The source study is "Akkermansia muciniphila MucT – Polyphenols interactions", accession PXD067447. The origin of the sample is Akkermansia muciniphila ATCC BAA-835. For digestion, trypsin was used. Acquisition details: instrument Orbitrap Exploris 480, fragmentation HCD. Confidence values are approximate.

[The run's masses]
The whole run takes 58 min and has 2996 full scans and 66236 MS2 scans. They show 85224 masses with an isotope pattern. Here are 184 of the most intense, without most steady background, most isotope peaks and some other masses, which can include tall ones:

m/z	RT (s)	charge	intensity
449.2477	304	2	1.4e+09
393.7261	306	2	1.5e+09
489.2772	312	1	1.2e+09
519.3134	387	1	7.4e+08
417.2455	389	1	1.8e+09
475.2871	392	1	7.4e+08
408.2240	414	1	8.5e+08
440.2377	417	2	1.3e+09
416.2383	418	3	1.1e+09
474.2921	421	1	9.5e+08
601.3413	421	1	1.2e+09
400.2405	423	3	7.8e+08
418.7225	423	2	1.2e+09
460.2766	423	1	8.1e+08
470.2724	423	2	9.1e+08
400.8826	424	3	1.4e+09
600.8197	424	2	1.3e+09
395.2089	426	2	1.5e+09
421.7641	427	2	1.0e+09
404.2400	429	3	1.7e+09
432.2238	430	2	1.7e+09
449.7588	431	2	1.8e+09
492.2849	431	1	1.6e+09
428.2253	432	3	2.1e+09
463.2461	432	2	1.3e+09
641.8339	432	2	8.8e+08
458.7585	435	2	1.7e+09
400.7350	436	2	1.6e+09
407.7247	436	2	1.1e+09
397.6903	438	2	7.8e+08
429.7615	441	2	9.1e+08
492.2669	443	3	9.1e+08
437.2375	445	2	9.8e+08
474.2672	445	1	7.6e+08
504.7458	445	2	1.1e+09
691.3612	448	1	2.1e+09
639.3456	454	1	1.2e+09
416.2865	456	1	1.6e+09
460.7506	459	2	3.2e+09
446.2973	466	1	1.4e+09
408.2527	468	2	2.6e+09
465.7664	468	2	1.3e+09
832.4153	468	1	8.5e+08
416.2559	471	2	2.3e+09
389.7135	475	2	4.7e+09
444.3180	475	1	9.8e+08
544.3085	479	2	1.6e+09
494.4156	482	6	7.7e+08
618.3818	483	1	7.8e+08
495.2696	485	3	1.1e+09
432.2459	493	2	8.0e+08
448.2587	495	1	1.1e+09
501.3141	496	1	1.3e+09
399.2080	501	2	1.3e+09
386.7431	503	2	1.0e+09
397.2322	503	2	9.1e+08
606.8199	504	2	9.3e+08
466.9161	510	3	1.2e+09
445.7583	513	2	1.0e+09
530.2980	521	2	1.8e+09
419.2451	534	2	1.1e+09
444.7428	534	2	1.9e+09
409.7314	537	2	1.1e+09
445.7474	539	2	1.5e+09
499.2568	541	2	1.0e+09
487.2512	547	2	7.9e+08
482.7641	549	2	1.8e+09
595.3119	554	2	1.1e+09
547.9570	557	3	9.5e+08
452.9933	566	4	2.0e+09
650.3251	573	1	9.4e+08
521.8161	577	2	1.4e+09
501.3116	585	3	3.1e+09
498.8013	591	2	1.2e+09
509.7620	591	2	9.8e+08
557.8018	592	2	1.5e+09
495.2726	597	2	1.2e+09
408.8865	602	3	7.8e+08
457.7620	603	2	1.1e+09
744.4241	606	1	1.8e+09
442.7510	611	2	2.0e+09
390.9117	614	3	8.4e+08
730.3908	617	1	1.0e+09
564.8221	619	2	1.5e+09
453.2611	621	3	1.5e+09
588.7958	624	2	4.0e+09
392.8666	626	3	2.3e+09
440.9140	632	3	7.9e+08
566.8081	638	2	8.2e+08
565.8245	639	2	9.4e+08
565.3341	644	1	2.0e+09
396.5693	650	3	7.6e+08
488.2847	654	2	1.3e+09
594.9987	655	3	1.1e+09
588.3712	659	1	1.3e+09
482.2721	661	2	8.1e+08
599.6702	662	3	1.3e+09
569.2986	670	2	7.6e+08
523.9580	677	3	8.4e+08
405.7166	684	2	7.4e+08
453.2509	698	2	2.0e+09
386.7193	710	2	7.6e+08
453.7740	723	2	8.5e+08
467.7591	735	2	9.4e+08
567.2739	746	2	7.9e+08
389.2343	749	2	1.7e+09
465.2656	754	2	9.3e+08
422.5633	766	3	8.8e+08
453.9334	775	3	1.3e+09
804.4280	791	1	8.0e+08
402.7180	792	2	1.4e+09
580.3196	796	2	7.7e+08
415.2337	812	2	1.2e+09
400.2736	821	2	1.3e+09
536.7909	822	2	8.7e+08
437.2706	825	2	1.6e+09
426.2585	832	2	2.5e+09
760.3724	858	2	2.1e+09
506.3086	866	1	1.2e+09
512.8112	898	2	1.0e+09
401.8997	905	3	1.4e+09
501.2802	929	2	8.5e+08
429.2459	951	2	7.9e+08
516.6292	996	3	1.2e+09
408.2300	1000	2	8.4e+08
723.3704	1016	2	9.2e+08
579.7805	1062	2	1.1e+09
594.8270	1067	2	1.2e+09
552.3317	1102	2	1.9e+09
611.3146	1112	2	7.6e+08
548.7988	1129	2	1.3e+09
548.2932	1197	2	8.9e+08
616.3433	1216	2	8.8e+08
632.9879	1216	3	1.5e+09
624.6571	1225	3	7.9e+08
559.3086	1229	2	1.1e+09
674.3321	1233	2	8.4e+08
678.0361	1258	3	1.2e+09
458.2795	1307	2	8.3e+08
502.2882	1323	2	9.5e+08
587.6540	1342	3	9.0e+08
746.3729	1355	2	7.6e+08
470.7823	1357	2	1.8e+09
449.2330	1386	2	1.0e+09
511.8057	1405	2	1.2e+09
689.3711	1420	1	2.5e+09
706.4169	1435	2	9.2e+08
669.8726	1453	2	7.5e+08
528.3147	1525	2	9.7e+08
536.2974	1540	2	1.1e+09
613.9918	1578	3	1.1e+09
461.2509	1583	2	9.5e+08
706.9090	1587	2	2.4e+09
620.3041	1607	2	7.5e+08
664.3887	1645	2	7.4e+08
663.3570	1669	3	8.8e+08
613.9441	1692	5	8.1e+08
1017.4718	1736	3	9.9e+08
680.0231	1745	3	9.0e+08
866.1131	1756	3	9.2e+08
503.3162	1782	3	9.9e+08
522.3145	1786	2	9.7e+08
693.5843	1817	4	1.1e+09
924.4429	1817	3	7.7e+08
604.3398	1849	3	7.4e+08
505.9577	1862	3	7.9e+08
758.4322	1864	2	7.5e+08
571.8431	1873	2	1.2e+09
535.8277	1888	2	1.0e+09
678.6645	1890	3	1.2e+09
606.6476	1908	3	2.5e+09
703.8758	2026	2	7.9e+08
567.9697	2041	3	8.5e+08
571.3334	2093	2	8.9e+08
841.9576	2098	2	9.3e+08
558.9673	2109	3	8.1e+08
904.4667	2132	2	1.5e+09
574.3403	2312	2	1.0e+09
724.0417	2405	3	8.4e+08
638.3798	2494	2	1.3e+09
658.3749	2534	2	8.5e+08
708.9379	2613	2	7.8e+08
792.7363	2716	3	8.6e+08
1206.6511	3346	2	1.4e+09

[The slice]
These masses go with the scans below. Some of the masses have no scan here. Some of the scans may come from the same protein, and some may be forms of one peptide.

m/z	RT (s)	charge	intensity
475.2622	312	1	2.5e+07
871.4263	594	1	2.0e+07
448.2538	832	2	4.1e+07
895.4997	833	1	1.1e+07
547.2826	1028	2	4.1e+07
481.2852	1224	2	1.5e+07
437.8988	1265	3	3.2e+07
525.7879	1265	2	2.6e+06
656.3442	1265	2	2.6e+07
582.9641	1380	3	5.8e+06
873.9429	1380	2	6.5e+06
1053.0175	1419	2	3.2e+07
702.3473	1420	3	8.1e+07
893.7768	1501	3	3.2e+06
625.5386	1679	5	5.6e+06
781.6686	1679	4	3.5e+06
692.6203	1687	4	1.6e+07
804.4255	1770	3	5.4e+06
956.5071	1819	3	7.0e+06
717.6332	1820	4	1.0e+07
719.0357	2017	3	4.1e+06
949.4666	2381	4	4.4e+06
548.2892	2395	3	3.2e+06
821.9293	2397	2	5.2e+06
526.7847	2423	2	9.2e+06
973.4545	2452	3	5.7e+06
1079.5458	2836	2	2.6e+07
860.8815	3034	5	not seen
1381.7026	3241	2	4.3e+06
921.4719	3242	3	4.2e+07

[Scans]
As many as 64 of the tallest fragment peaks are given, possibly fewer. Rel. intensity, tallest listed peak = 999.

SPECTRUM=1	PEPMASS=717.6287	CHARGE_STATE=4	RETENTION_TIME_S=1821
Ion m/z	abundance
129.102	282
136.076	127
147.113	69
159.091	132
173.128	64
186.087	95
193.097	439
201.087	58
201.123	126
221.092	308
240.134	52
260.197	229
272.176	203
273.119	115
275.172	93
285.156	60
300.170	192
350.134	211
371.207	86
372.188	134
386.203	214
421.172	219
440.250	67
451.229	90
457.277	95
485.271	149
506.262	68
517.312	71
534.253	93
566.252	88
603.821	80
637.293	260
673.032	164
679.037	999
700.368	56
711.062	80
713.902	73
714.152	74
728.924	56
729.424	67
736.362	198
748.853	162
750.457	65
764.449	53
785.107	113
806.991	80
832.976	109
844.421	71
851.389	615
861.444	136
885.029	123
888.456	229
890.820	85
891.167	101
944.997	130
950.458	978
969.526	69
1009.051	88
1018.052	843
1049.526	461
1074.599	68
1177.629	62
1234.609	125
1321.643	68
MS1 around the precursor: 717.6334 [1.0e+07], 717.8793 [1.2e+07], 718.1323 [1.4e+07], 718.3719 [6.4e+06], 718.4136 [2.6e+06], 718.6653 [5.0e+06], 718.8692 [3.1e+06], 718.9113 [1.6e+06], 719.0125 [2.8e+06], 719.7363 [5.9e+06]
Ranking: {"GYEALWLPGTDHAGIATQVRVEKDLK": "90%"}
Protein: Valine--tRNA ligase (valS, B2UMS7)
Ions assigned: 679.037: y19+++, 1018.052: y19++, 193.097: a2, 221.092: b2, 129.102: y1-H2O, 260.197: y2, 421.172: b4, 350.134: b3, 159.091: imm. W, 136.076: imm. Y, 832.976: y15++, 534.253: b5, 1009.051: y19-H2O++, 371.207: internal ALW, 147.113: y1, 969.526: y18++, 506.262: a5, 1074.599: y20++, 729.424: y13++ iso1, 728.924: y13++, 764.449: y14++
Further peaks fit a co-eluting peptide: LSGQVVDVADFER (2+, m/z 717.86): 201.123: b2, 386.203: b4, 451.229: y3, 485.271: b5, 637.293: y5, 736.362: y6, 851.389: y7, 950.458: y8, 1049.526: y9, 1234.609: y11, 1321.643: y12

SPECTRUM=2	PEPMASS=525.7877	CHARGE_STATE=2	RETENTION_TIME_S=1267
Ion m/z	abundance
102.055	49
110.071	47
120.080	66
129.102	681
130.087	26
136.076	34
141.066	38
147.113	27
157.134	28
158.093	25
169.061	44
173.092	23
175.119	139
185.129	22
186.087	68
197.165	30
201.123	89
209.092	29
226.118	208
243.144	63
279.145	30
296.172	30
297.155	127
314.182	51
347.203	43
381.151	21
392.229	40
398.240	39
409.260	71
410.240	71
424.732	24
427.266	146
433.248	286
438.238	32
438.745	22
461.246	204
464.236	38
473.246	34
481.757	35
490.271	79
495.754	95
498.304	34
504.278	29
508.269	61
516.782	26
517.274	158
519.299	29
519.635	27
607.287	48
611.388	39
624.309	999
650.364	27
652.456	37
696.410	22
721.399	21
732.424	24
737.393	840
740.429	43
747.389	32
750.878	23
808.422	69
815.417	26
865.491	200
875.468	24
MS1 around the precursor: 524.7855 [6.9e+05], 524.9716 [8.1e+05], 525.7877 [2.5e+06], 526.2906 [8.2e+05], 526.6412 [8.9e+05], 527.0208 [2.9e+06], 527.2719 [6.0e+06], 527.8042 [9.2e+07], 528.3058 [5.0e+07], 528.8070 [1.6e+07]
Ranking: {"ANKLYNATR": "99%"}
Protein: Valine--tRNA ligase (valS, B2UMS7)
Ions assigned: 624.309: y5, 737.393: y6, 433.248: y7++, 461.246: y4, 865.491: y7, 517.274: precursor-NH3++, 427.266: b4, 175.119: y1, 297.155: b3-NH3, 490.271: y8++, 410.240: b4-NH3, 186.087: b2, 243.144: internal NK, 314.182: b3, 607.287: y5-NH3, 169.061: b2-NH3, 347.203: y3, 481.757: y8-NH3++, 136.076: imm. Y, 296.172: b3-H2O, 516.782: precursor-H2O++, 158.093: a2, 424.732: y7-NH3++, 173.092: internal AT

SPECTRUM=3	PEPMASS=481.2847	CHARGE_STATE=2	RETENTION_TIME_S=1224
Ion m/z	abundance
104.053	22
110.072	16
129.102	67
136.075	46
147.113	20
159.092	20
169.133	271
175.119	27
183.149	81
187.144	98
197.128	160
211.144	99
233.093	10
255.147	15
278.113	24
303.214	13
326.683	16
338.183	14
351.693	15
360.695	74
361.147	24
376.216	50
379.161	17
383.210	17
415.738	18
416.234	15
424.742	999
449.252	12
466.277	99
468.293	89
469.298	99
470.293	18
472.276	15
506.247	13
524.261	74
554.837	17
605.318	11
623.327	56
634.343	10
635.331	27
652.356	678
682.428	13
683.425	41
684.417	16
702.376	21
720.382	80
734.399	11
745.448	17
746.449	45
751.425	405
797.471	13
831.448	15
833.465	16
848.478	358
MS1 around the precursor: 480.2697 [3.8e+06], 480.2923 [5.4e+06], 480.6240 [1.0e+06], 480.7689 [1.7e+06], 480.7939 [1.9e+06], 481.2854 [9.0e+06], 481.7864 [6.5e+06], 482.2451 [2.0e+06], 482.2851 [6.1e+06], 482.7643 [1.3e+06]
Ranking: {"IPVWYRK": "99%"}
Protein: Valine--tRNA ligase (valS, B2UMS7)
Ions assigned: 424.742: y6++, 652.356: y4, 751.425: y5, 848.478: y6, 169.133: internal PV-CO, 197.128: internal PV, 466.277: y3, 211.144: b2, 183.149: a2, 129.102: y1-H2O, 376.216: y5++, 136.075: imm. Y, 635.331: y4-NH3, 702.376: internal PVWYR, 147.113: y1, 159.092: imm. W, 383.210: internal PVW, 326.683: y4++, 472.276: precursor-H2O++, 831.448: y6-NH3, 303.214: y2, 506.247: internal WYR, 449.252: y3-NH3, 605.318: internal VWYR, 734.399: y5-NH3, 634.343: y4-H2O

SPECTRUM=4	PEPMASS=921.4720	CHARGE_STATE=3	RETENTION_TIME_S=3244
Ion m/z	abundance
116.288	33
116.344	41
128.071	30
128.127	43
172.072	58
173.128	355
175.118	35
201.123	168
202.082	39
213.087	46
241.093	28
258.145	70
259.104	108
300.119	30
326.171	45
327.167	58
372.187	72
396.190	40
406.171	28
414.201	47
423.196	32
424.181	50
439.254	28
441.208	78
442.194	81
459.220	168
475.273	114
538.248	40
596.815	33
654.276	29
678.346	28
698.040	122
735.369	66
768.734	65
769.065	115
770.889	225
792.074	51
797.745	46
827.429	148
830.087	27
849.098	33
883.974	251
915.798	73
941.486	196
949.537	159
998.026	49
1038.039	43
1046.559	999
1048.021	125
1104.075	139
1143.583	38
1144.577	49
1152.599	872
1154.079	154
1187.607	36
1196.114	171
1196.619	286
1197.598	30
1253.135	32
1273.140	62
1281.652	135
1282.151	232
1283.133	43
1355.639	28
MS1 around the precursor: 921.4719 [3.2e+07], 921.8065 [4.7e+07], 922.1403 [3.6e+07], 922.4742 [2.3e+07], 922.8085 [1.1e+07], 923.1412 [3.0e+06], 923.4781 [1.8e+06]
Ranking: {"SLGNSPDPLDLIANYGADGLRFGLMR": "99%"}
Protein: Valine--tRNA ligase (valS, B2UMS7)
Ions assigned: 1046.559: y19++, 1152.599: y21++, 173.128: a2, 1196.619: y22++ iso1, 883.974: y16++, 1282.151: y24++ iso1, 770.889: y14++, 941.486: y17++, 1196.114: y22++, 459.220: b5, 201.123: b2, 949.537: y8, 827.429: y15++, 1104.075: y20++, 1281.652: y24++, 475.273: y8++, 259.104: internal GNS, 442.194: b5-NH3, 441.208: b5-H2O, 915.798: precursor-NH3+++, 372.187: b4, 258.145: b3, 735.369: y13++, 1273.140: y24-NH3++, 172.072: internal GN, 998.026: y18++, 213.087: internal PD, 326.171: internal DPL, 1038.039: y19-NH3++, 538.248: internal PDPLD, 202.082: internal NS, 1143.583: y21-H2O++, 1187.607: y22-NH3++, 175.118: y1, 596.815: y11++, 1253.135: y23++, 300.119: internal SPD, 654.276: b7-NH3, 439.254: internal PLDL, 678.346: y12++, 406.171: internal ANYG, 241.093: internal GNS-H2O

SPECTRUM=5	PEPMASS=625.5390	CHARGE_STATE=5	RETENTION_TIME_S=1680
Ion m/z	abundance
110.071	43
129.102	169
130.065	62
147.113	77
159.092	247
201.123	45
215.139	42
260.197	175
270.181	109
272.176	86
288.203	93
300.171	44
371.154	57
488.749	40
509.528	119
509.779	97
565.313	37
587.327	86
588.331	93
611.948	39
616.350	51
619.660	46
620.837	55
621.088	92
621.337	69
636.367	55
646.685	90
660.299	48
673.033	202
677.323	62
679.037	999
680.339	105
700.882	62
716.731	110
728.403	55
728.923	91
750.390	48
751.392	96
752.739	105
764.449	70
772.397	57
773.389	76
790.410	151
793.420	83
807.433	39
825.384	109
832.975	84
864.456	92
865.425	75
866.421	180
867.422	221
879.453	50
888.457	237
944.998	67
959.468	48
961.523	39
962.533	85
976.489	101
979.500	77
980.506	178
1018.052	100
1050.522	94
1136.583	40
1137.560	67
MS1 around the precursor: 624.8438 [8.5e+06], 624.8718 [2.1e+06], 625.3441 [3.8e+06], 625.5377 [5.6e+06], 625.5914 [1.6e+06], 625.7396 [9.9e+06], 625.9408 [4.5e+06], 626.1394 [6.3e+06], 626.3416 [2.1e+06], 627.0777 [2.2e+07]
Compared with scan 1, the neutral mass is about 256.17 Da heavier. The peaks in common include scan 1's y1, y2, y13++, y14++, y15++, y19++ and y19+++. Moved by the same mass: scan 1's b5 to 790.410 (b7 here).
Ranking: {"QKGYEALWLPGTDHAGIATQVRVEKDLK": "90%"}
Protein: Valine--tRNA ligase (valS, B2UMS7)
Ions assigned: 679.037: y19+++, 159.092: imm. W, 260.197: y2, 129.102: y1-H2O, 790.410: b7, 716.731: y20+++, 976.489: b8, 1018.052: y19++, 728.923: y13++, 646.685: y18+++, 272.176: internal LW-CO, 832.975: y15++, 147.113: y1, 773.389: b7-NH3, 764.449: y14++, 677.323: b6, 772.397: b7-H2O, 371.154: internal PGTD, 660.299: b6-NH3, 959.468: b8-NH3, 300.171: internal LW, 110.071: imm. H, 488.749: b8++

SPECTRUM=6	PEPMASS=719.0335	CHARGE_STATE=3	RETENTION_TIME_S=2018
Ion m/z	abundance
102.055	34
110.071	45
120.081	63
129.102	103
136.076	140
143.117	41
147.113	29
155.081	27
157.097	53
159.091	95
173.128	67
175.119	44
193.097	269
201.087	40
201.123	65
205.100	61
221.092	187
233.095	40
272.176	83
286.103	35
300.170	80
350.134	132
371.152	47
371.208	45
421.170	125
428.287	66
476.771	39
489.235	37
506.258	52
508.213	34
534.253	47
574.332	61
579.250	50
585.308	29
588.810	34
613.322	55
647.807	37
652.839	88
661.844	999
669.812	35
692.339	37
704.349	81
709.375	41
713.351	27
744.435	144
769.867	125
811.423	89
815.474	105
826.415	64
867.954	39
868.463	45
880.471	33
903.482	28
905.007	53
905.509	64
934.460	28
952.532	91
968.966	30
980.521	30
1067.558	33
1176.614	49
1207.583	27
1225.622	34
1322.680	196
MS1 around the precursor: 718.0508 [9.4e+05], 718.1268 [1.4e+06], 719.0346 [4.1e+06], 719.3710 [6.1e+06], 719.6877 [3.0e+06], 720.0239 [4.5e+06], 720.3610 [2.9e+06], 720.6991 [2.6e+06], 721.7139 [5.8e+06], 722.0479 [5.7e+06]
Compared with scan 1, this peptide measures about 712.41 Da lighter. Recurring here: that scan's b2, b3, b4 and b5. Moved by the same mass, divided by the ion's charge: that scan's y15++ to 476.771 (y9++ here), y18++ to 613.322 (y12++ here), y19++ to 661.844 (y13++ here).
Ranking: {"GYEALWLPGTDHAGIATQVR": "99%"}
Protein: Valine--tRNA ligase (valS, B2UMS7)
Ions assigned: 661.844: y13++, 193.097: a2, 1322.680: y13, 221.092: b2, 744.435: y7, 136.076: imm. Y, 350.134: b3, 421.170: b4, 815.474: y8, 159.091: imm. W, 952.532: y9, 811.423: y15++, 652.839: y13-H2O++, 272.176: internal LW-CO, 300.170: internal LW, 574.332: y5, 613.322: y12++, 506.258: a5, 579.250: internal PGTDHA, 534.253: b5, 371.208: internal ALW, 110.071: imm. H, 868.463: y16++ iso1, 175.119: y1, 709.375: y14-H2O++, 201.087: internal EA, 476.771: y9++, 867.954: y16++, 508.213: internal PGTDH, 1225.622: y12, 102.055: imm. E, 1067.558: y10, 903.482: y17++, 155.081: internal PG, 713.351: precursor-NH3+++

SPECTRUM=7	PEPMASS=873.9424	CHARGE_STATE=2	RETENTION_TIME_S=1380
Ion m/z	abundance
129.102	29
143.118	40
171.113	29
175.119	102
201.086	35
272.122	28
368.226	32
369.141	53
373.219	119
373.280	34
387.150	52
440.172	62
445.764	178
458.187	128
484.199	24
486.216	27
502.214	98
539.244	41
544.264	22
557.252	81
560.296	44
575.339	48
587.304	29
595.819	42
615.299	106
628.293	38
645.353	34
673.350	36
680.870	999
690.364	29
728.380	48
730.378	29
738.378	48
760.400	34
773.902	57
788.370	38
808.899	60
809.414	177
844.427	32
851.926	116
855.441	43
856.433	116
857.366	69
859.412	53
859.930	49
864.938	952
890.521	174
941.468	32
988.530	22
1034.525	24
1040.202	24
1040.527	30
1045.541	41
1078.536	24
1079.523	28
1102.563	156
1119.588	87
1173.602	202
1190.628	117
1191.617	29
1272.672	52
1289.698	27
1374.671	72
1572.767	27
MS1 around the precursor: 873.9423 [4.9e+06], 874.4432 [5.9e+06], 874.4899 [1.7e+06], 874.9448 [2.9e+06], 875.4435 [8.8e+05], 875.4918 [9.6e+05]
Ranking: {"EAADAVAGGDITFRPTR": "99%"}
Protein: Valine--tRNA ligase (valS, B2UMS7)
Ions assigned: 680.870: y13++, 864.938: precursor-H2O++, 1173.602: y11-NH3, 809.414: y16++, 890.521: y7, 1102.563: y10-NH3, 458.187: b5, 373.219: y3, 1190.628: y11, 175.119: y1, 1119.588: y10, 557.252: b6, 1374.671: b14, 857.366: b10, 440.172: b5-H2O, 773.902: y15++, 369.141: b4-H2O, 387.150: b4, 1272.672: y12-NH3, 738.378: y14++, 560.296: y10++, 595.819: y11++, 1045.541: y9-NH3, 539.244: b6-H2O, 143.118: internal AV-CO, 628.293: b7, 201.086: b2, 760.400: y6-NH3, 645.353: y12++, 171.113: internal AV, 587.304: y11-NH3++, 272.122: b3, 1289.698: y12, 1572.767: b16, 988.530: y8-NH3

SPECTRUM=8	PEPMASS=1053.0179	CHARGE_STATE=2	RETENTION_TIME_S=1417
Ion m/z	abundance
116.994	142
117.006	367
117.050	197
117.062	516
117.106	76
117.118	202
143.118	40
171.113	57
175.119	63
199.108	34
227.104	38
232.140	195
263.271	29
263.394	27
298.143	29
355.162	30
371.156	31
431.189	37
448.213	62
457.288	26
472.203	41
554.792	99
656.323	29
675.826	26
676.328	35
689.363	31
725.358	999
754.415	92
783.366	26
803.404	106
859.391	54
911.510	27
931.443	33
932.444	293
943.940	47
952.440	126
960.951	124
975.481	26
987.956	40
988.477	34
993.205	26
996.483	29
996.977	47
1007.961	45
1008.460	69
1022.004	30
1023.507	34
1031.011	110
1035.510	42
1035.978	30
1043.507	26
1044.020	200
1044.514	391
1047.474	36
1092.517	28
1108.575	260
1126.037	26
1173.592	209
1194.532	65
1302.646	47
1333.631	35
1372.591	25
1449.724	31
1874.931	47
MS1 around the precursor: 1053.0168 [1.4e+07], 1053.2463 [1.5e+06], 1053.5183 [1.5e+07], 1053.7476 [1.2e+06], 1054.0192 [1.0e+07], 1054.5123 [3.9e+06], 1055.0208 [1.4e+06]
Ranking: {"IAPTGTDVRFDENQISEGR": "99%"}
Protein: Valine--tRNA ligase (valS, B2UMS7)
Ions assigned: 725.358: y12++, 1044.514: precursor-NH3++, 932.444: y8, 1173.592: b11, 1044.020: precursor-H2O++, 232.140: y2, 952.440: y17-NH3++, 960.951: y17++, 803.404: y7, 1194.532: y10, 175.119: y1, 448.213: y4, 171.113: internal PT-CO, 996.977: y18++ iso1, 1302.646: b12, 472.203: internal PTGTD, 987.956: y18-NH3++, 431.189: y4-NH3, 1047.474: y9, 1333.631: y11-NH3, 676.328: y11++ iso1, 199.108: internal PT, 689.363: y6, 1449.724: y12, 656.323: b7, 996.483: y18++, 911.510: b9, 675.826: y11++

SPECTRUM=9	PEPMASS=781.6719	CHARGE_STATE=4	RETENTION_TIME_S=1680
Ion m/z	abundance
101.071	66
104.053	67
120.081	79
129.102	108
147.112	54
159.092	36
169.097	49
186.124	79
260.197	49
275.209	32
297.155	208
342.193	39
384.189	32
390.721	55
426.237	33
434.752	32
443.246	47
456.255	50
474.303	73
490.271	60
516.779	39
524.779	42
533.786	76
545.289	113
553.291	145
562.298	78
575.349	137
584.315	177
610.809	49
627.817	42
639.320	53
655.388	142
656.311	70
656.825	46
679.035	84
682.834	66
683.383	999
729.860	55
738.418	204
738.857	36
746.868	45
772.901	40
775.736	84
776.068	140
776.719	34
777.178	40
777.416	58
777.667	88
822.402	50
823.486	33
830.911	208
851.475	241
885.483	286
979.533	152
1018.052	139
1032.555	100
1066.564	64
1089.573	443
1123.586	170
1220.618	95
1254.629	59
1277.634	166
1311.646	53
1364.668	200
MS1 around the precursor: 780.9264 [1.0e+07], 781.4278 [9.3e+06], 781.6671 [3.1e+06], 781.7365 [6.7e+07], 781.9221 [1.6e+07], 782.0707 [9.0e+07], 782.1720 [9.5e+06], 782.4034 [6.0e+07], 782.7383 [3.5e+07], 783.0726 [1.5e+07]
The same neutral mass as scan 5, in a different charge state and at about the same time. Shared peaks include scan 5's y1, y2, y19++ and y19+++.
Ranking: {"QKGYEALWLPGTDHAGIATQVRVEKDLK": "60%"}
Protein: Valine--tRNA ligase (valS, B2UMS7), if the peptide is right
Ions assigned: 1089.573: b9, 297.155: b3-NH3, 1018.052: y19++, 545.289: b9++, 129.102: y1-H2O, 777.667: precursor-NH3++++ iso1, 679.035: y19+++, 120.081: b2-H2O++, 101.071: a1, 777.416: precursor-NH3++++, 147.112: y1, 260.197: y2, 159.092: imm. W
Further peaks fit a co-eluting peptide: LRADQVPAQSGMGFFYTGAAKK (3+, m/z 781.74): 275.209: y2, 456.255: b4, 474.303: y5, 575.349: y6, 584.315: b5, 683.383: b6, 738.418: y7, 851.475: b8, 885.483: y8, 979.533: b9, 1032.555: y9, 1066.564: b10, 1123.586: b11, 1220.618: y11, 1254.629: b12, 1277.634: y12, 1311.646: b13, 1364.668: y13

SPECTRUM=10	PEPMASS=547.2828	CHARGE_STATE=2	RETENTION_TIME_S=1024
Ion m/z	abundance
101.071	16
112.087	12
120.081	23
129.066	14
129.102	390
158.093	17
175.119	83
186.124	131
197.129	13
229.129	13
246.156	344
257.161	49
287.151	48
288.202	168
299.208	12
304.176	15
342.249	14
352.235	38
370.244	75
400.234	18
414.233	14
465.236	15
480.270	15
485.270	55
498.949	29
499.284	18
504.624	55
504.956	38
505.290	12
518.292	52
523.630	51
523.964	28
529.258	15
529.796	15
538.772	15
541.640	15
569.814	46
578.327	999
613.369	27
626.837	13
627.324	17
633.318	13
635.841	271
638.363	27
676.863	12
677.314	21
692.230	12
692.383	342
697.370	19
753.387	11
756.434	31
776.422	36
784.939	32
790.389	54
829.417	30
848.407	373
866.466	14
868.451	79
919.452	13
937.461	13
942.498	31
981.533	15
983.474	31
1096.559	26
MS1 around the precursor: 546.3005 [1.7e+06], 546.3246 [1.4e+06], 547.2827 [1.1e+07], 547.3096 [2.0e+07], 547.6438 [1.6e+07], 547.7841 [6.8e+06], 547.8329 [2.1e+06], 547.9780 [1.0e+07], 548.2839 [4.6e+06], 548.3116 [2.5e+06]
Ranking: {"FRLMQGDAR": "99%"}
Protein: Valine--tRNA ligase (valS, B2UMS7)
Ions assigned: 848.407: b7, 246.156: y2, 175.119: y1, 790.389: y7, 287.151: b2-NH3, 120.081: imm. F, 400.234: b3-NH3, 158.093: y1-NH3, 101.071: imm. Q, 538.772: precursor-NH3++, 465.236: y8-NH3++, 304.176: b2, 919.452: b8, 229.129: y2-NH3, 112.087: imm. R-NH3
Further peaks fit a co-eluting peptide: AGKIDPVIGRDTEIR (3+, m/z 547.31): 129.066: b2, 257.161: b3, 288.202: y2, 370.244: b4, 485.270: b5, 518.292: y4, 633.318: y5

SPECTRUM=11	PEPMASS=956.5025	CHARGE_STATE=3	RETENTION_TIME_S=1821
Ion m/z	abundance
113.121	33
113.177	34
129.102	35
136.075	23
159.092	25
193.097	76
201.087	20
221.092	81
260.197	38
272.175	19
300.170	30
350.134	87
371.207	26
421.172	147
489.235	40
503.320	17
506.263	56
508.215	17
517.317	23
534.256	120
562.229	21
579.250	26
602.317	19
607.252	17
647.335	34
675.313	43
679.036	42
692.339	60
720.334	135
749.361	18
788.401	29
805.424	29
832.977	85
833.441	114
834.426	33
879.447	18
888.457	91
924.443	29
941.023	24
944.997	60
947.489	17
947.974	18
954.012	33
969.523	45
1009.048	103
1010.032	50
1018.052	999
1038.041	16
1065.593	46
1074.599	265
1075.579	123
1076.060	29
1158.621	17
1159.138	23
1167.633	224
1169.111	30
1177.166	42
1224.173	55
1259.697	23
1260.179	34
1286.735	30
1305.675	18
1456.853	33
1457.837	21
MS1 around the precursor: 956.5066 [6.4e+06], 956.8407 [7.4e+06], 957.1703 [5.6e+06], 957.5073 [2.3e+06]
Same neutral mass as scan 1, at another charge and at about the same time. The peaks in common include that scan's b3, b4, b5, y2, y15++, y18++, y19++ and y20++.
Ranking: {"GYEALWLPGTDHAGIATQVRVEKDLK": "90%"}
Protein: Valine--tRNA ligase (valS, B2UMS7)
Ions assigned: 1018.052: y19++, 1074.599: y20++, 1167.633: y21++, 421.172: b4, 720.334: b6, 534.256: b5, 1009.048: y19-H2O++, 350.134: b3, 832.977: y15++, 221.092: b2, 193.097: a2, 692.339: a6, 506.263: a5, 1224.173: y22++, 1065.593: y20-H2O++, 969.523: y18++, 260.197: y2, 129.102: y1-H2O, 1456.853: y13, 1286.735: y11, 300.170: internal LW, 371.207: internal ALW, 579.250: internal PGTDHA, 159.092: imm. W, 941.023: y17++, 136.075: imm. Y, 1259.697: y23++, 201.087: internal EA, 272.175: internal LW-CO, 508.215: internal PGTDH, 503.320: y4, 1158.621: y21-H2O++

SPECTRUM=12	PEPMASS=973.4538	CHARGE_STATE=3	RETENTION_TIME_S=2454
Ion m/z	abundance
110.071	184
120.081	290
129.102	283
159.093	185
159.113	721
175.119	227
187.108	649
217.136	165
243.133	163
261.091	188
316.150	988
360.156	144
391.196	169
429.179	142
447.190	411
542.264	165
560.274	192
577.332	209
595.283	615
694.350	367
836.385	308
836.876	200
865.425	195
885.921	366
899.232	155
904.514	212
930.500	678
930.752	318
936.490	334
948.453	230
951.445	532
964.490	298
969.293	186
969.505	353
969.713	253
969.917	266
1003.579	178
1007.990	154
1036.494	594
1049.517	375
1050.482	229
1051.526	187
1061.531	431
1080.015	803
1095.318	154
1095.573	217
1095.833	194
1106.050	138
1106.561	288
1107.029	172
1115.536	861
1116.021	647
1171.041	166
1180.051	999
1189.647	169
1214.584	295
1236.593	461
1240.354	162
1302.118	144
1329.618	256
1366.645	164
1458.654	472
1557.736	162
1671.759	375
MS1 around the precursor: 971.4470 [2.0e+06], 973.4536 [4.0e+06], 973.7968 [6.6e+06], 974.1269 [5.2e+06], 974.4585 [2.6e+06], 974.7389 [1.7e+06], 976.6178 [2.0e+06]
Ranking: {"SVEMLEASGLMVNVEDYDNKVGFSER": "99%"}
Protein: Valine--tRNA ligase (valS, B2UMS7)
Ions assigned: 1180.051: y21++, 316.150: b3, 1115.536: y20++, 1080.015: y19++, 159.113: a2, 187.108: b2, 595.283: y5, 1036.494: y18++, 951.445: y16++, 1458.654: y12, 1236.593: y22++, 447.190: b4, 1671.759: y14, 694.350: y6, 885.921: y15++, 936.490: y8, 836.385: y14++, 1214.584: y10, 120.081: imm. F, 1329.618: y11, 175.119: y1, 560.274: b5, 261.091: internal EM, 1051.526: y9, 1107.029: y20-NH3++, 391.196: y3, 1171.041: y21-H2O++, 542.264: b5-H2O, 1366.645: y24++, 243.133: internal LE, 1557.736: y13, 1007.990: y17++, 1302.118: y23++, 429.179: b4-H2O
Further peaks fit a co-eluting peptide: EFRVEASELPAEGAKDPGVDLFSAGQWVDVIGTSKGK (4+, m/z 973.25): 577.332: y6, 904.514: y9, 1003.579: y10, 1061.531: b9

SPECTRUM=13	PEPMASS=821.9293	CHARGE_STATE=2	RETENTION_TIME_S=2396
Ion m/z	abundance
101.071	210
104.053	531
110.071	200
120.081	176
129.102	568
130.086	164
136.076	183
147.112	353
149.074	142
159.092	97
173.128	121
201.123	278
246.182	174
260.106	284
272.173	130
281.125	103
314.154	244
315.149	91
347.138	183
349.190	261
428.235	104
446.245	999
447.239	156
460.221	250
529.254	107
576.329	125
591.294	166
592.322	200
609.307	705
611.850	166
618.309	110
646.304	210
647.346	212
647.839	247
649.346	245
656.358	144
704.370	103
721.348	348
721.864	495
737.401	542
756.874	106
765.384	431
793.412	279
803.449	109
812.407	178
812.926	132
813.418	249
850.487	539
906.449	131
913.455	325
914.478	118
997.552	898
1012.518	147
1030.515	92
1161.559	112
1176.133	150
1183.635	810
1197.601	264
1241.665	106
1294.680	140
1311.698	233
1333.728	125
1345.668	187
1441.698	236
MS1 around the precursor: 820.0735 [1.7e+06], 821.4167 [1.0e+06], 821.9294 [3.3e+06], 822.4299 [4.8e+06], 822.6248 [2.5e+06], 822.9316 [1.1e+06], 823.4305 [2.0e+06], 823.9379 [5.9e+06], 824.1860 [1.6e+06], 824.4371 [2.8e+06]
Ranking: {"LSMQWFLKYPCVK": "99%"}
Protein: Valine--tRNA ligase (valS, B2UMS7)
Ions assigned: 446.245: y4, 997.552: y8, 1183.635: y9, 609.307: y5, 129.102: y1-H2O, 737.401: y6, 850.487: y7, 104.053: imm. M, 721.864: y11++, 765.384: y12++, 147.112: y1, 260.106: internal MQ, 201.123: b2, 1197.601: b9, 349.190: y3, 460.221: b4, 813.418: precursor-NH3++, 647.839: b10++, 314.154: b3-H2O, 1311.698: y10, 101.071: imm. Q, 646.304: b5, 592.322: y9++, 347.138: internal SMQ, 136.076: imm. Y, 120.081: imm. F, 246.182: y2, 130.086: y1-NH3, 447.239: internal WFL, 656.358: y10++, 1294.680: b10, 812.926: precursor-H2O++, 906.449: b7, 173.128: a2, 618.309: a5, 756.874: y12-NH3++, 428.235: y4-H2O, 159.092: imm. W
Further peaks fit a co-eluting peptide: LDGKRPVLASNAVGGESALRLMDMLAPGGSMVTYGAMSRK (5+, m/z 822.23): 649.346: y6, 812.407: y7, 913.455: y8, 1012.518: y9, 1441.698: y14

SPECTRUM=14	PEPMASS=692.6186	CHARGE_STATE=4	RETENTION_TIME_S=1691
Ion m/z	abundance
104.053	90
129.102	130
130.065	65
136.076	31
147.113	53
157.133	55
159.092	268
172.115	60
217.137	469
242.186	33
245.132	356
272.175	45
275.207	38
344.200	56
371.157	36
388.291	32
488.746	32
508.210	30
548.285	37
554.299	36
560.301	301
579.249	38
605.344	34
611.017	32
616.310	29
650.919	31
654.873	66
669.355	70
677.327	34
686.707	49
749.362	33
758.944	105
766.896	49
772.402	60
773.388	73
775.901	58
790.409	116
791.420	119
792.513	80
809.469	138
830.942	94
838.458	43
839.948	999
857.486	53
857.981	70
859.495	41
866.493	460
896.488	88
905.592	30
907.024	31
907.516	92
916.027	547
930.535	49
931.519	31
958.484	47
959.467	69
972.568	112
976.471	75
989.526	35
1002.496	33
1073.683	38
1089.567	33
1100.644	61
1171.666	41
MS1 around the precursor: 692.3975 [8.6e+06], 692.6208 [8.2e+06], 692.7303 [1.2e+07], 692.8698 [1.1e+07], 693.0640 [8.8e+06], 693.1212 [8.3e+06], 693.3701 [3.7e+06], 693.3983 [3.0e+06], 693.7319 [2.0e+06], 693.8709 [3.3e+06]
Compared with scan 5, the neutral mass is about 356.21 Da lighter. The peaks in common include that scan's b6, b7, b8++ and y1. Moved by the same mass, divided by the ion's charge: scan 5's y15++ to 654.873 (y12++ here), y19++ to 839.948 (y16++ here), y19+++ to 560.301 (y16+++ here).
Ranking: {"QKGYEALWLPGTDHAGIATQVRVEK": "90%"}
Protein: Valine--tRNA ligase (valS, B2UMS7)
Ions assigned: 839.948: y16++, 560.301: y16+++, 159.092: imm. W, 129.102: y1-H2O, 791.420: y15++, 790.409: b7, 830.942: y16-H2O++, 896.488: y17++, 773.388: b7-NH3, 959.467: b8-NH3, 654.873: y12++, 1100.644: y10, 772.402: b7-H2O, 147.113: y1, 930.535: y8, 958.484: b8-H2O, 1171.666: y11, 859.495: y7, 579.249: internal PGTDHA, 371.157: internal PGTD, 989.526: y18++, 677.327: b6, 1089.567: b9, 488.746: b8++, 136.076: imm. Y

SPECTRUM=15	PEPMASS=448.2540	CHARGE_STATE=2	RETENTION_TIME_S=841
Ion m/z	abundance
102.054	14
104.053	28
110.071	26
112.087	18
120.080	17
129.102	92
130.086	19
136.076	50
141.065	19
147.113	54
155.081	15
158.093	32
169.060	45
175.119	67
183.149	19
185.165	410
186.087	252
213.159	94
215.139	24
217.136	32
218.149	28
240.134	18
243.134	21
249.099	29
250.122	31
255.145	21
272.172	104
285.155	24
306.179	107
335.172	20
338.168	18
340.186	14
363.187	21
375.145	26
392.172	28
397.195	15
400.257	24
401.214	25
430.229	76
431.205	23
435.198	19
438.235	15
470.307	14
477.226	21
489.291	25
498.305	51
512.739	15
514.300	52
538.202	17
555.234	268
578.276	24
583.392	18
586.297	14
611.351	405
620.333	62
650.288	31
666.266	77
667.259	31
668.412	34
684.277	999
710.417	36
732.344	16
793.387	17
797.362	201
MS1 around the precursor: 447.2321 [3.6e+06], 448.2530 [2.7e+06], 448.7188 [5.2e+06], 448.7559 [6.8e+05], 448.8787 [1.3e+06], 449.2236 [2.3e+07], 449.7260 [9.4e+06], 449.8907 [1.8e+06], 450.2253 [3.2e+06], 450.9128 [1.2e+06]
Ranking: {"ANVPIEPR": "99%"}
Protein: Valine--tRNA ligase (valS, B2UMS7)
Ions assigned: 611.351: y5, 186.087: b2, 306.179: y5++, 272.172: y2, 175.119: y1, 514.300: y4, 169.060: b2-NH3, 710.417: y6, 158.093: a2, 401.214: y3, 285.155: b3, 255.145: y2-NH3, 112.087: imm. R-NH3, 102.054: imm. E, 340.186: internal PIE
Further peaks fit a co-eluting peptide: VIEYNCR (2+, m/z 448.72): 213.159: b2, 392.172: y3, 555.234: y4, 684.277: y5, 797.362: y6

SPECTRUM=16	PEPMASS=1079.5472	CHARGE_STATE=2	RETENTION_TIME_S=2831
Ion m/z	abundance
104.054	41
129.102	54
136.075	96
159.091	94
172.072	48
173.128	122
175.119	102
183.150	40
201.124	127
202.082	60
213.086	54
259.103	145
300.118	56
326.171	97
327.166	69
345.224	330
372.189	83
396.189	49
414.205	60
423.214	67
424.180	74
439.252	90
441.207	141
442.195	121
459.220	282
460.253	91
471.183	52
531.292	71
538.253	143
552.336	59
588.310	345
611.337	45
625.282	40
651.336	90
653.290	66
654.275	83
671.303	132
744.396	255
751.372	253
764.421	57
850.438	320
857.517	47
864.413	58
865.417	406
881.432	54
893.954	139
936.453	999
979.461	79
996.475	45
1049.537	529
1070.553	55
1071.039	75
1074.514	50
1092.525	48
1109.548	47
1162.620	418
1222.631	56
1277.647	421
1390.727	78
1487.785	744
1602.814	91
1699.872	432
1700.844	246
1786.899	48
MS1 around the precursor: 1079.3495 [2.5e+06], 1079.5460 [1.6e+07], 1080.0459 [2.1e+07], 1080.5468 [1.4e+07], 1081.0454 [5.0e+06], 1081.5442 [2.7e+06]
Against scan 4, this peptide measures about 604.31 Da lighter. Recurring here: scan 4's b2, b4, b5 and y1. Shifted by that mass, divided by the ion's charge: scan 4's y8 to 345.224 (y3 here), y19++ to 744.396 (y14++ here), y21++ to 850.438 (y16++ here), y22++ to 893.954 (y17++ here).
Ranking: {"SLGNSPDPLDLIANYGADGLR": "99%"}
Protein: Valine--tRNA ligase (valS, B2UMS7)
Ions assigned: 936.453: y9, 1487.785: y14, 1049.537: y10, 1699.872: y16, 1277.647: y12, 1162.620: y11, 865.417: y8, 588.310: y6, 345.224: y3, 850.438: y16++, 459.220: b5, 744.396: y14++, 751.372: y7, 259.103: internal GNS, 538.253: internal PDPLD, 441.207: b5-H2O, 893.954: y17++, 671.303: b7, 201.124: b2, 173.128: a2, 442.195: b5-NH3, 175.119: y1, 326.171: internal DPL, 136.075: imm. Y, 460.253: y4, 1602.814: y15, 439.252: internal PLDL, 651.336: internal PDPLDL, 654.275: b7-NH3, 372.189: b4, 1390.727: y13, 1071.039: precursor-NH3++, 531.292: y5, 653.290: b7-H2O, 202.082: internal NS, 552.336: internal PLDLI, 864.413: b9-NH3, 300.118: internal SPD, 1222.631: b12, 881.432: b9, 213.086: internal PD, 1092.525: b11-NH3, 172.072: internal GN, 1786.899: y17, 1109.548: b11

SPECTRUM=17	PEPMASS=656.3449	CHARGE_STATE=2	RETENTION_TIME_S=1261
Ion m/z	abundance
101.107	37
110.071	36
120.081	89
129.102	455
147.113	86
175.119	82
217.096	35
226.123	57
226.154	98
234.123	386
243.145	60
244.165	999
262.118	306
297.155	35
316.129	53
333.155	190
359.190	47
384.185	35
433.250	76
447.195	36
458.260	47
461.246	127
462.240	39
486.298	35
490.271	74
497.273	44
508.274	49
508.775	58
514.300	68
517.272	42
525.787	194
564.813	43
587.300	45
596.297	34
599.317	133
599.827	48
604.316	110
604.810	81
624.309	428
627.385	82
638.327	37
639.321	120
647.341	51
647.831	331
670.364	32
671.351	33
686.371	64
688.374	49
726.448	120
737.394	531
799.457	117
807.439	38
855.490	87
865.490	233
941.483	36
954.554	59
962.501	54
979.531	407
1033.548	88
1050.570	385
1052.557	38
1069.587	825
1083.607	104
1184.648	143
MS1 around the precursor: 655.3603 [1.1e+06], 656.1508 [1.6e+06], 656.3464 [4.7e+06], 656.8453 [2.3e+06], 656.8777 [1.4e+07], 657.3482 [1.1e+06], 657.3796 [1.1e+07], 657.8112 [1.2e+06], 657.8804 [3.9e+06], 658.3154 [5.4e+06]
Compared with scan 2, the neutral mass is about 261.11 Da heavier. The two peak together, so the shorter may have broken off the longer in the ion source. The peaks in common include that scan's y1, y4, y5, y6, y7, y7++ and y8++. Moved by the same mass: that scan's b2 to 447.195 (b4 here), b4 to 688.374 (b6 here).
Ranking: {"NFANKLYNATR": "99%"}
Protein: Valine--tRNA ligase (valS, B2UMS7)
Ions assigned: 737.394: y6, 624.309: y5, 979.531: y8, 234.123: a2, 1050.570: y9, 647.831: precursor-NH3++, 262.118: b2, 865.490: y7, 525.787: y9++, 333.155: b3, 599.317: y10++, 461.246: y4, 120.081: imm. F, 1033.548: y9-NH3, 175.119: y1, 433.250: y7++, 490.271: y8++, 243.145: internal NK, 962.501: y8-NH3, 316.129: b3-NH3, 647.341: precursor-H2O++, 688.374: b6, 517.272: y9-NH3++, 101.107: imm. K, 447.195: b4, 671.351: b6-NH3, 670.364: b6-H2O
Further peaks fit a co-eluting peptide: KTGNILVEVDPK (2+, m/z 656.88): 147.113: y1, 244.165: y2, 359.190: y3, 458.260: y4, 514.300: b5, 587.300: y5, 627.385: b6, 686.371: y6, 726.448: b7, 799.457: y7, 855.490: b8, 1069.587: b10, 1083.607: y10, 1184.648: y11

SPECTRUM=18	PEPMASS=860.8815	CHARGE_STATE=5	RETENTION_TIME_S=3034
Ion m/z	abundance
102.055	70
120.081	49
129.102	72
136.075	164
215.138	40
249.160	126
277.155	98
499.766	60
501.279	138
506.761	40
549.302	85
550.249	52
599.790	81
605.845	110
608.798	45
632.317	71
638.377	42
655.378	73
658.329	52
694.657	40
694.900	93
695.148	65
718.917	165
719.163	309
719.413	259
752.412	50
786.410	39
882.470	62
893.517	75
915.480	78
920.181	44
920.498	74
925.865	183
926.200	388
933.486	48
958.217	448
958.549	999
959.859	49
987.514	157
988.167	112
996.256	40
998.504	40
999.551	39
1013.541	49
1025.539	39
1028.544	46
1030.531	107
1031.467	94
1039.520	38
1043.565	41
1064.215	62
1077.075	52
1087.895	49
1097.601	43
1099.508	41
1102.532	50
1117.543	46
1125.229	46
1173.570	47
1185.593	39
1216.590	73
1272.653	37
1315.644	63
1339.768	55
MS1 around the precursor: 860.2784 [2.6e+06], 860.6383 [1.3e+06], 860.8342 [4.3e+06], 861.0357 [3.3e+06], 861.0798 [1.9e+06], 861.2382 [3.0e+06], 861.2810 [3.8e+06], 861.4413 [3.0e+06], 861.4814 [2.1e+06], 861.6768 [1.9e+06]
Ranking: {"ADPASEKPAYSVVIPPPNVTGVLHLGHVLNNTIQDILVRR": "60%"}
Protein: Valine--tRNA ligase (valS, B2UMS7), if the peptide is right
Ions assigned: 958.549: y26+++ iso1, 958.217: y26+++, 926.200: y25+++ iso1, 719.413: y12-NH3++, 925.865: y25+++, 718.917: y12-H2O++, 136.075: imm. Y, 605.845: y10-NH3++, 599.790: b12-H2O++, 893.517: y24+++, 1216.590: b12, 102.055: imm. E, 1339.768: y24++, 658.329: b13++, 608.798: b12++, 1099.508: b11-H2O

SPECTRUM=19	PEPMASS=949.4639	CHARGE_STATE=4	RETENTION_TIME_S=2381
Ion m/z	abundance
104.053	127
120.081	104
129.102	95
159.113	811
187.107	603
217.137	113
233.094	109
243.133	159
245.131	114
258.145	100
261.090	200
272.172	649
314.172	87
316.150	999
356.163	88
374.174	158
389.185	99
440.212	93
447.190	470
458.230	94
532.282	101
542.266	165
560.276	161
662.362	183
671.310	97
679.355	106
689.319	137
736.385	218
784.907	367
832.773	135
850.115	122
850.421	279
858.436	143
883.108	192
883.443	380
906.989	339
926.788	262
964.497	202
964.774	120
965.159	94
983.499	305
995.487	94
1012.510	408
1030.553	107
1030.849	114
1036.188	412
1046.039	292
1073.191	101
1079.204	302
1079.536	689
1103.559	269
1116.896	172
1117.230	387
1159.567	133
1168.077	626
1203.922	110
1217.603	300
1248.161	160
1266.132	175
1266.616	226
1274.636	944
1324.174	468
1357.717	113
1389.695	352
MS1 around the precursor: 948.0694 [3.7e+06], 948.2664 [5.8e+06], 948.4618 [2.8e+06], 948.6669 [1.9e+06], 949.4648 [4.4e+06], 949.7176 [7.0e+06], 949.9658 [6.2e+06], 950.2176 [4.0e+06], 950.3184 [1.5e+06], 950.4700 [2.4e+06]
Relative to scan 12, this peptide measures about 876.49 Da heavier. Recurring here: scan 12's b2, b3, b4 and b5. Shifted by that mass, divided by the ion's charge: scan 12's y14++ to 1274.636 (y22++ here), y15++ to 1324.174 (y23++ here), y16++ to 1389.695 (y24++ here).
Ranking: {"SVEMLEASGLMVNVEDYDNKVGFSERANVPIEPR": "99%"}
Protein: Valine--tRNA ligase (valS, B2UMS7)
Ions assigned: 316.150: b3, 1274.636: y22++, 159.113: a2, 1079.536: y29+++ iso1, 272.172: y2, 1168.077: y20++, 187.107: b2, 447.190: b4, 1324.174: y23++, 1036.188: y28+++, 1012.510: y27+++, 1117.230: y30+++ iso1, 883.443: y23+++ iso1, 1389.695: y24++, 906.989: y16++, 983.499: y26+++, 1079.204: y29+++, 1217.603: y21++, 1046.039: y18++, 1103.559: y19++, 926.788: y24+++, 736.385: y13++, 964.497: y17++, 261.090: internal EM, 883.108: y23+++, 1266.132: y22-NH3++, 1116.896: y30+++, 542.266: b5-H2O, 560.276: b5, 243.133: internal LE, 374.174: internal EML, 689.319: b6, 1159.567: y20-NH3++, 104.053: imm. M, 245.131: internal ML, 217.137: internal ML-CO, 233.094: internal EM-CO, 120.081: imm. F, 532.282: a5, 258.145: internal SGL, 389.185: internal SGLM, 671.310: b6-H2O, 356.163: internal EML-H2O, 314.172: internal LEA

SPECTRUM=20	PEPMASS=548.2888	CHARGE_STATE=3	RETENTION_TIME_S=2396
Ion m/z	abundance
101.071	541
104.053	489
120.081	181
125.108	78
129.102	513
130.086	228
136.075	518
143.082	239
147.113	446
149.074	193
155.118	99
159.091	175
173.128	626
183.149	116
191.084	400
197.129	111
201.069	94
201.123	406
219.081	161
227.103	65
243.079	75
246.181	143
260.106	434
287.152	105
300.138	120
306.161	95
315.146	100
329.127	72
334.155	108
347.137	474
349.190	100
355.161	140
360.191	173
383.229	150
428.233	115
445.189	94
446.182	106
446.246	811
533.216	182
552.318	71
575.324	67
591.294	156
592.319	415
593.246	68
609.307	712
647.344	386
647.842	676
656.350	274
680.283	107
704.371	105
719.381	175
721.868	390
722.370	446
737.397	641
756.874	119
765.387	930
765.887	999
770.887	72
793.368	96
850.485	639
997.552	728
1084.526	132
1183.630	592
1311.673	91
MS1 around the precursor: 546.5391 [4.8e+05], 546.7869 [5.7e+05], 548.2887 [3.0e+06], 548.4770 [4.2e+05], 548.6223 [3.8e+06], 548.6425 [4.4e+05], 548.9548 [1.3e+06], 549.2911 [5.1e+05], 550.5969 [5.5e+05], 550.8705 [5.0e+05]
The same neutral mass as scan 13, in a different charge state and at about the same time. Recurring here: scan 13's y6, y7, y8, y9, y9++, y10++, y11++ and y12++.
Ranking: {"LSMQWFLKYPCVK": "99%"}
Protein: Valine--tRNA ligase (valS, B2UMS7)
Ions assigned: 765.887: y12++ iso1, 765.387: y12++, 446.246: y4, 997.552: y8, 609.307: y5, 647.842: b10++, 737.397: y6, 850.485: y7, 173.128: a2, 1183.630: y9, 101.071: imm. Q, 136.075: imm. Y, 129.102: y1-H2O, 104.053: imm. M, 347.137: internal SMQ, 722.370: y11++ iso1, 147.113: y1, 260.106: internal MQ, 592.319: y9++, 201.123: b2, 191.084: internal SM-CO, 721.868: y11++, 656.350: y10++, 130.086: y1-NH3, 533.216: internal SMQW, 120.081: imm. F, 159.091: imm. W, 219.081: internal SM, 246.181: y2, 300.138: internal PCV, 756.874: y12-NH3++, 428.233: y4-H2O, 334.155: internal WF, 446.182: internal MQW, 287.152: internal QW-CO, 349.190: y3, 315.146: internal QW, 793.368: b6, 306.161: internal WF-CO, 201.069: internal PC, 329.127: internal SMQ-H2O, 552.318: internal FLKY

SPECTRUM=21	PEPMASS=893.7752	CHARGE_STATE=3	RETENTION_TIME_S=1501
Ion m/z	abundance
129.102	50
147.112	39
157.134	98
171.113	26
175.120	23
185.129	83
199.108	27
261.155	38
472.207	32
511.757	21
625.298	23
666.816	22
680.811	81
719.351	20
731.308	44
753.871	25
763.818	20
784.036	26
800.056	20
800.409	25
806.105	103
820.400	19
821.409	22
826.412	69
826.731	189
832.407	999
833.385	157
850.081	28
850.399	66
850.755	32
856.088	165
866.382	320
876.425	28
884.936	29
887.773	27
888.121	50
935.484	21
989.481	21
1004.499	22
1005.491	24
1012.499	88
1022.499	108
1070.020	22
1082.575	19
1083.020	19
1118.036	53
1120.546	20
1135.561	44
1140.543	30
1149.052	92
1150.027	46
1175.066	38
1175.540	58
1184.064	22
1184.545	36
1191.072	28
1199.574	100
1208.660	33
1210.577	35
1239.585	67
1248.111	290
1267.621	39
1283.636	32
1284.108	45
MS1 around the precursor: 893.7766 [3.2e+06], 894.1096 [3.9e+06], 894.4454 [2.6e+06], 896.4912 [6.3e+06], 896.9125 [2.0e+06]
Compared with scan 8, the neutral mass is about 574.28 Da heavier. Shifted by that mass, divided by the ion's charge: that scan's y4 to 1022.499 (y9 here), y12++ to 1012.499 (y17++ here), y17++ to 1248.111 (y22++ here), y18++ to 1283.636 (y23++ here).
Ranking: {"IAPTGTDVRFDENQISEGRNFANK": "99%"}
Protein: Valine--tRNA ligase (valS, B2UMS7)
Ions assigned: 832.407: y22+++, 1248.111: y22++, 856.088: y23+++, 1022.499: y9, 1199.574: y21++, 157.134: a2, 1149.052: y20++, 1012.499: y17++, 185.129: b2, 1239.585: y22-NH3++, 129.102: y1-H2O, 147.112: y1, 261.155: y2, 472.207: internal PTGTD, 1283.636: y23++, 1140.543: y20-NH3++, 1191.072: y21-NH3++, 887.773: precursor-H2O+++, 753.871: y13++, 1005.491: y9-NH3, 1070.020: y18++, 1004.499: y9-H2O, 511.757: y9++, 935.484: y8, 1120.546: y19++, 800.056: y21+++, 820.400: b15-H2O++

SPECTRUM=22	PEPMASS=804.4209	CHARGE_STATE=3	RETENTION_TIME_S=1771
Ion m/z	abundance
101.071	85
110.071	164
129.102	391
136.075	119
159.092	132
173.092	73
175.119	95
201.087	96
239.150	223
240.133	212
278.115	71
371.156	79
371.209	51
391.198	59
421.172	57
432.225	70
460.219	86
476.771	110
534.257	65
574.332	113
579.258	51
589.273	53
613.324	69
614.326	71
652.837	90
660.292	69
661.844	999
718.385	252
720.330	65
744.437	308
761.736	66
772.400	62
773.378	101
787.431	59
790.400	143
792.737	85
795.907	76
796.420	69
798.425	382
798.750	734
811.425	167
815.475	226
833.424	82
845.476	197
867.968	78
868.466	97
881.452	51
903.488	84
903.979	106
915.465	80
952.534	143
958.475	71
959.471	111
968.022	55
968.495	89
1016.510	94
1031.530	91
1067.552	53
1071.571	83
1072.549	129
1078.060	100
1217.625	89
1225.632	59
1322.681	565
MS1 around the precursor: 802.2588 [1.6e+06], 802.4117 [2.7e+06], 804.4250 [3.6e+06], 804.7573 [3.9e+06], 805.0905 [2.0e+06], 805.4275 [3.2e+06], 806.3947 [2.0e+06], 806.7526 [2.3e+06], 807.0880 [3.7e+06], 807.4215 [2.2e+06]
Against scan 6, the neutral mass is about 256.16 Da heavier. Recurring here: scan 6's y10, y12, y12++, y13, y13++, y15++, y16++ and y17++.
Ranking: {"QKGYEALWLPGTDHAGIATQVR": "99%"}
Protein: Valine--tRNA ligase (valS, B2UMS7)
Ions assigned: 661.844: y13++, 798.750: precursor-NH3+++, 1322.681: y13, 798.425: precursor-H2O+++, 744.437: y7, 718.385: y14++, 815.475: y8, 239.150: b2-H2O, 240.133: b2-NH3, 811.425: y15++, 110.071: imm. H, 952.534: y9, 159.092: imm. W, 1072.549: b9-NH3, 136.075: imm. Y, 574.332: y5, 959.471: b8-NH3, 476.771: y9++, 773.378: b7-NH3, 1078.060: y20++, 868.466: y16++ iso1, 201.087: internal EA, 175.119: y1, 652.837: y13-H2O++, 460.219: b4-NH3, 101.071: a1, 903.488: y17++, 1071.571: b9-H2O, 371.156: internal PGTD, 867.968: y16++, 173.092: internal AT, 958.475: b8-H2O, 660.292: b6-NH3, 613.324: y12++, 761.736: y21+++, 772.400: b7-H2O, 1225.632: y12, 421.172: internal GYEA, 1067.552: y10, 371.209: internal ALW

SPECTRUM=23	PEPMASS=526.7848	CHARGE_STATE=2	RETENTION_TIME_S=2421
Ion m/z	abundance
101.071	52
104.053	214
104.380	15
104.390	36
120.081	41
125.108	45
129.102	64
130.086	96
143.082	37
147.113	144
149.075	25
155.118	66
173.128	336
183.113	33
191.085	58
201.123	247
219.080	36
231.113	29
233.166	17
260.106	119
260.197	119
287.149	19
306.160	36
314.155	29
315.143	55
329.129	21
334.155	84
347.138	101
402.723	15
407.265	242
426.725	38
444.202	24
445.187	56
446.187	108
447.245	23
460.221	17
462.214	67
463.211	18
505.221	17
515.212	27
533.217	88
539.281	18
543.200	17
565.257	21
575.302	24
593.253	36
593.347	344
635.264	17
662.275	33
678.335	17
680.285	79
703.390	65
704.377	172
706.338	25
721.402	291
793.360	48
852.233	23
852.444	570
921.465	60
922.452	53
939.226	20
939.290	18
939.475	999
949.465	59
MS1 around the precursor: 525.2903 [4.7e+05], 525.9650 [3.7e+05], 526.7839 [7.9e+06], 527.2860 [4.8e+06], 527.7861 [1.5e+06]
Compared with scan 13, the neutral mass is about 590.29 Da lighter. Shared peaks include scan 13's b2, b4 and y1. Moved by the same mass, divided by the ion's charge: scan 13's y7 to 260.197 (y2 here), y8 to 407.265 (y3 here), y9 to 593.347 (y4 here), y10 to 721.402 (y5 here), y11++ to 426.725 (y6++ here).
Ranking: {"LSMQWFLK": "99%"}
Protein: Valine--tRNA ligase (valS, B2UMS7)
Ions assigned: 939.475: y7, 852.444: y6, 593.347: y4, 173.128: a2, 721.402: y5, 201.123: b2, 407.265: y3, 104.053: imm. M, 704.377: y5-NH3, 147.113: y1, 260.197: y2, 260.106: internal MQ, 446.187: internal MQW, 347.138: internal SMQ, 130.086: y1-NH3, 533.217: internal SMQW, 334.155: internal WF, 462.214: internal QWF, 129.102: y1-H2O, 921.465: y7-H2O, 191.085: internal SM-CO, 315.143: internal QW, 922.452: y7-NH3, 101.071: imm. Q, 120.081: imm. F, 426.725: y6++, 593.253: internal MQWF, 219.080: internal SM, 306.160: internal WF-CO, 183.113: b2-H2O, 314.155: b3-H2O, 575.302: internal QWFL, 329.129: internal SMQ-H2O, 287.149: internal QW-CO, 460.221: b4

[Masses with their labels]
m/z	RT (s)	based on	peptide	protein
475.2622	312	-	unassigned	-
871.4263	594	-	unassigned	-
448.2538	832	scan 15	ANVPIEPR	valS
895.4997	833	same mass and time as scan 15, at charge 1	ANVPIEPR	valS
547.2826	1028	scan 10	FRLMQGDAR	valS
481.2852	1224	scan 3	IPVWYRK	valS
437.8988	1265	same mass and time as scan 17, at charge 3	NFANKLYNATR	valS
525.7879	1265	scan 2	ANKLYNATR	valS
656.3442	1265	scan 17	NFANKLYNATR	valS
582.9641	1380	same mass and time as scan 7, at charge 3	EAADAVAGGDITFRPTR	valS
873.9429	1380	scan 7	EAADAVAGGDITFRPTR	valS
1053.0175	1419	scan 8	IAPTGTDVRFDENQISEGR	valS
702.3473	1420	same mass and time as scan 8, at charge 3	IAPTGTDVRFDENQISEGR	valS
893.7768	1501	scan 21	IAPTGTDVRFDENQISEGRNFANK	valS
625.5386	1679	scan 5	QKGYEALWLPGTDHAGIATQVRVEKDLK	valS
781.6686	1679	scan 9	QKGYEALWLPGTDHAGIATQVRVEKDLK (uncertain)	valS, if the peptide is right
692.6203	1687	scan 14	QKGYEALWLPGTDHAGIATQVRVEK	valS
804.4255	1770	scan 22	QKGYEALWLPGTDHAGIATQVR	valS
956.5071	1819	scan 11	GYEALWLPGTDHAGIATQVRVEKDLK	valS
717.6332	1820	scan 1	GYEALWLPGTDHAGIATQVRVEKDLK	valS
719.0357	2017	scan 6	GYEALWLPGTDHAGIATQVR	valS
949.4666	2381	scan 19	SVEMLEASGLMVNVEDYDNKVGFSERANVPIEPR	valS
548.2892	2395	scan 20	LSMQWFLKYPCVK	valS
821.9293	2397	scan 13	LSMQWFLKYPCVK	valS
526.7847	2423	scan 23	LSMQWFLK	valS
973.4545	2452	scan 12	SVEMLEASGLMVNVEDYDNKVGFSER	valS
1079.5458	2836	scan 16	SLGNSPDPLDLIANYGADGLR	valS
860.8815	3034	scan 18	ADPASEKPAYSVVIPPPNVTGVLHLGHVLNNTIQDILVRR (uncertain)	valS, if the peptide is right
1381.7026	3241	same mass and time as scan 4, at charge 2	SLGNSPDPLDLIANYGADGLRFGLMR	valS
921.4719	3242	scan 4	SLGNSPDPLDLIANYGADGLRFGLMR	valS

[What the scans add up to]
- Scans 1, 2, 3, 4, 5, 6, 7, 8, 10, 11, 12, 13, 14, 15, 16, 17, 19, 20, 21, 22 and 23: 19 peptides of Valine--tRNA ligase (valS, B2UMS7). These scans cover residues 71-98, 324-387, 414-420 and 537-601 of its 890 residues. Scans 9 and 18 may belong here too.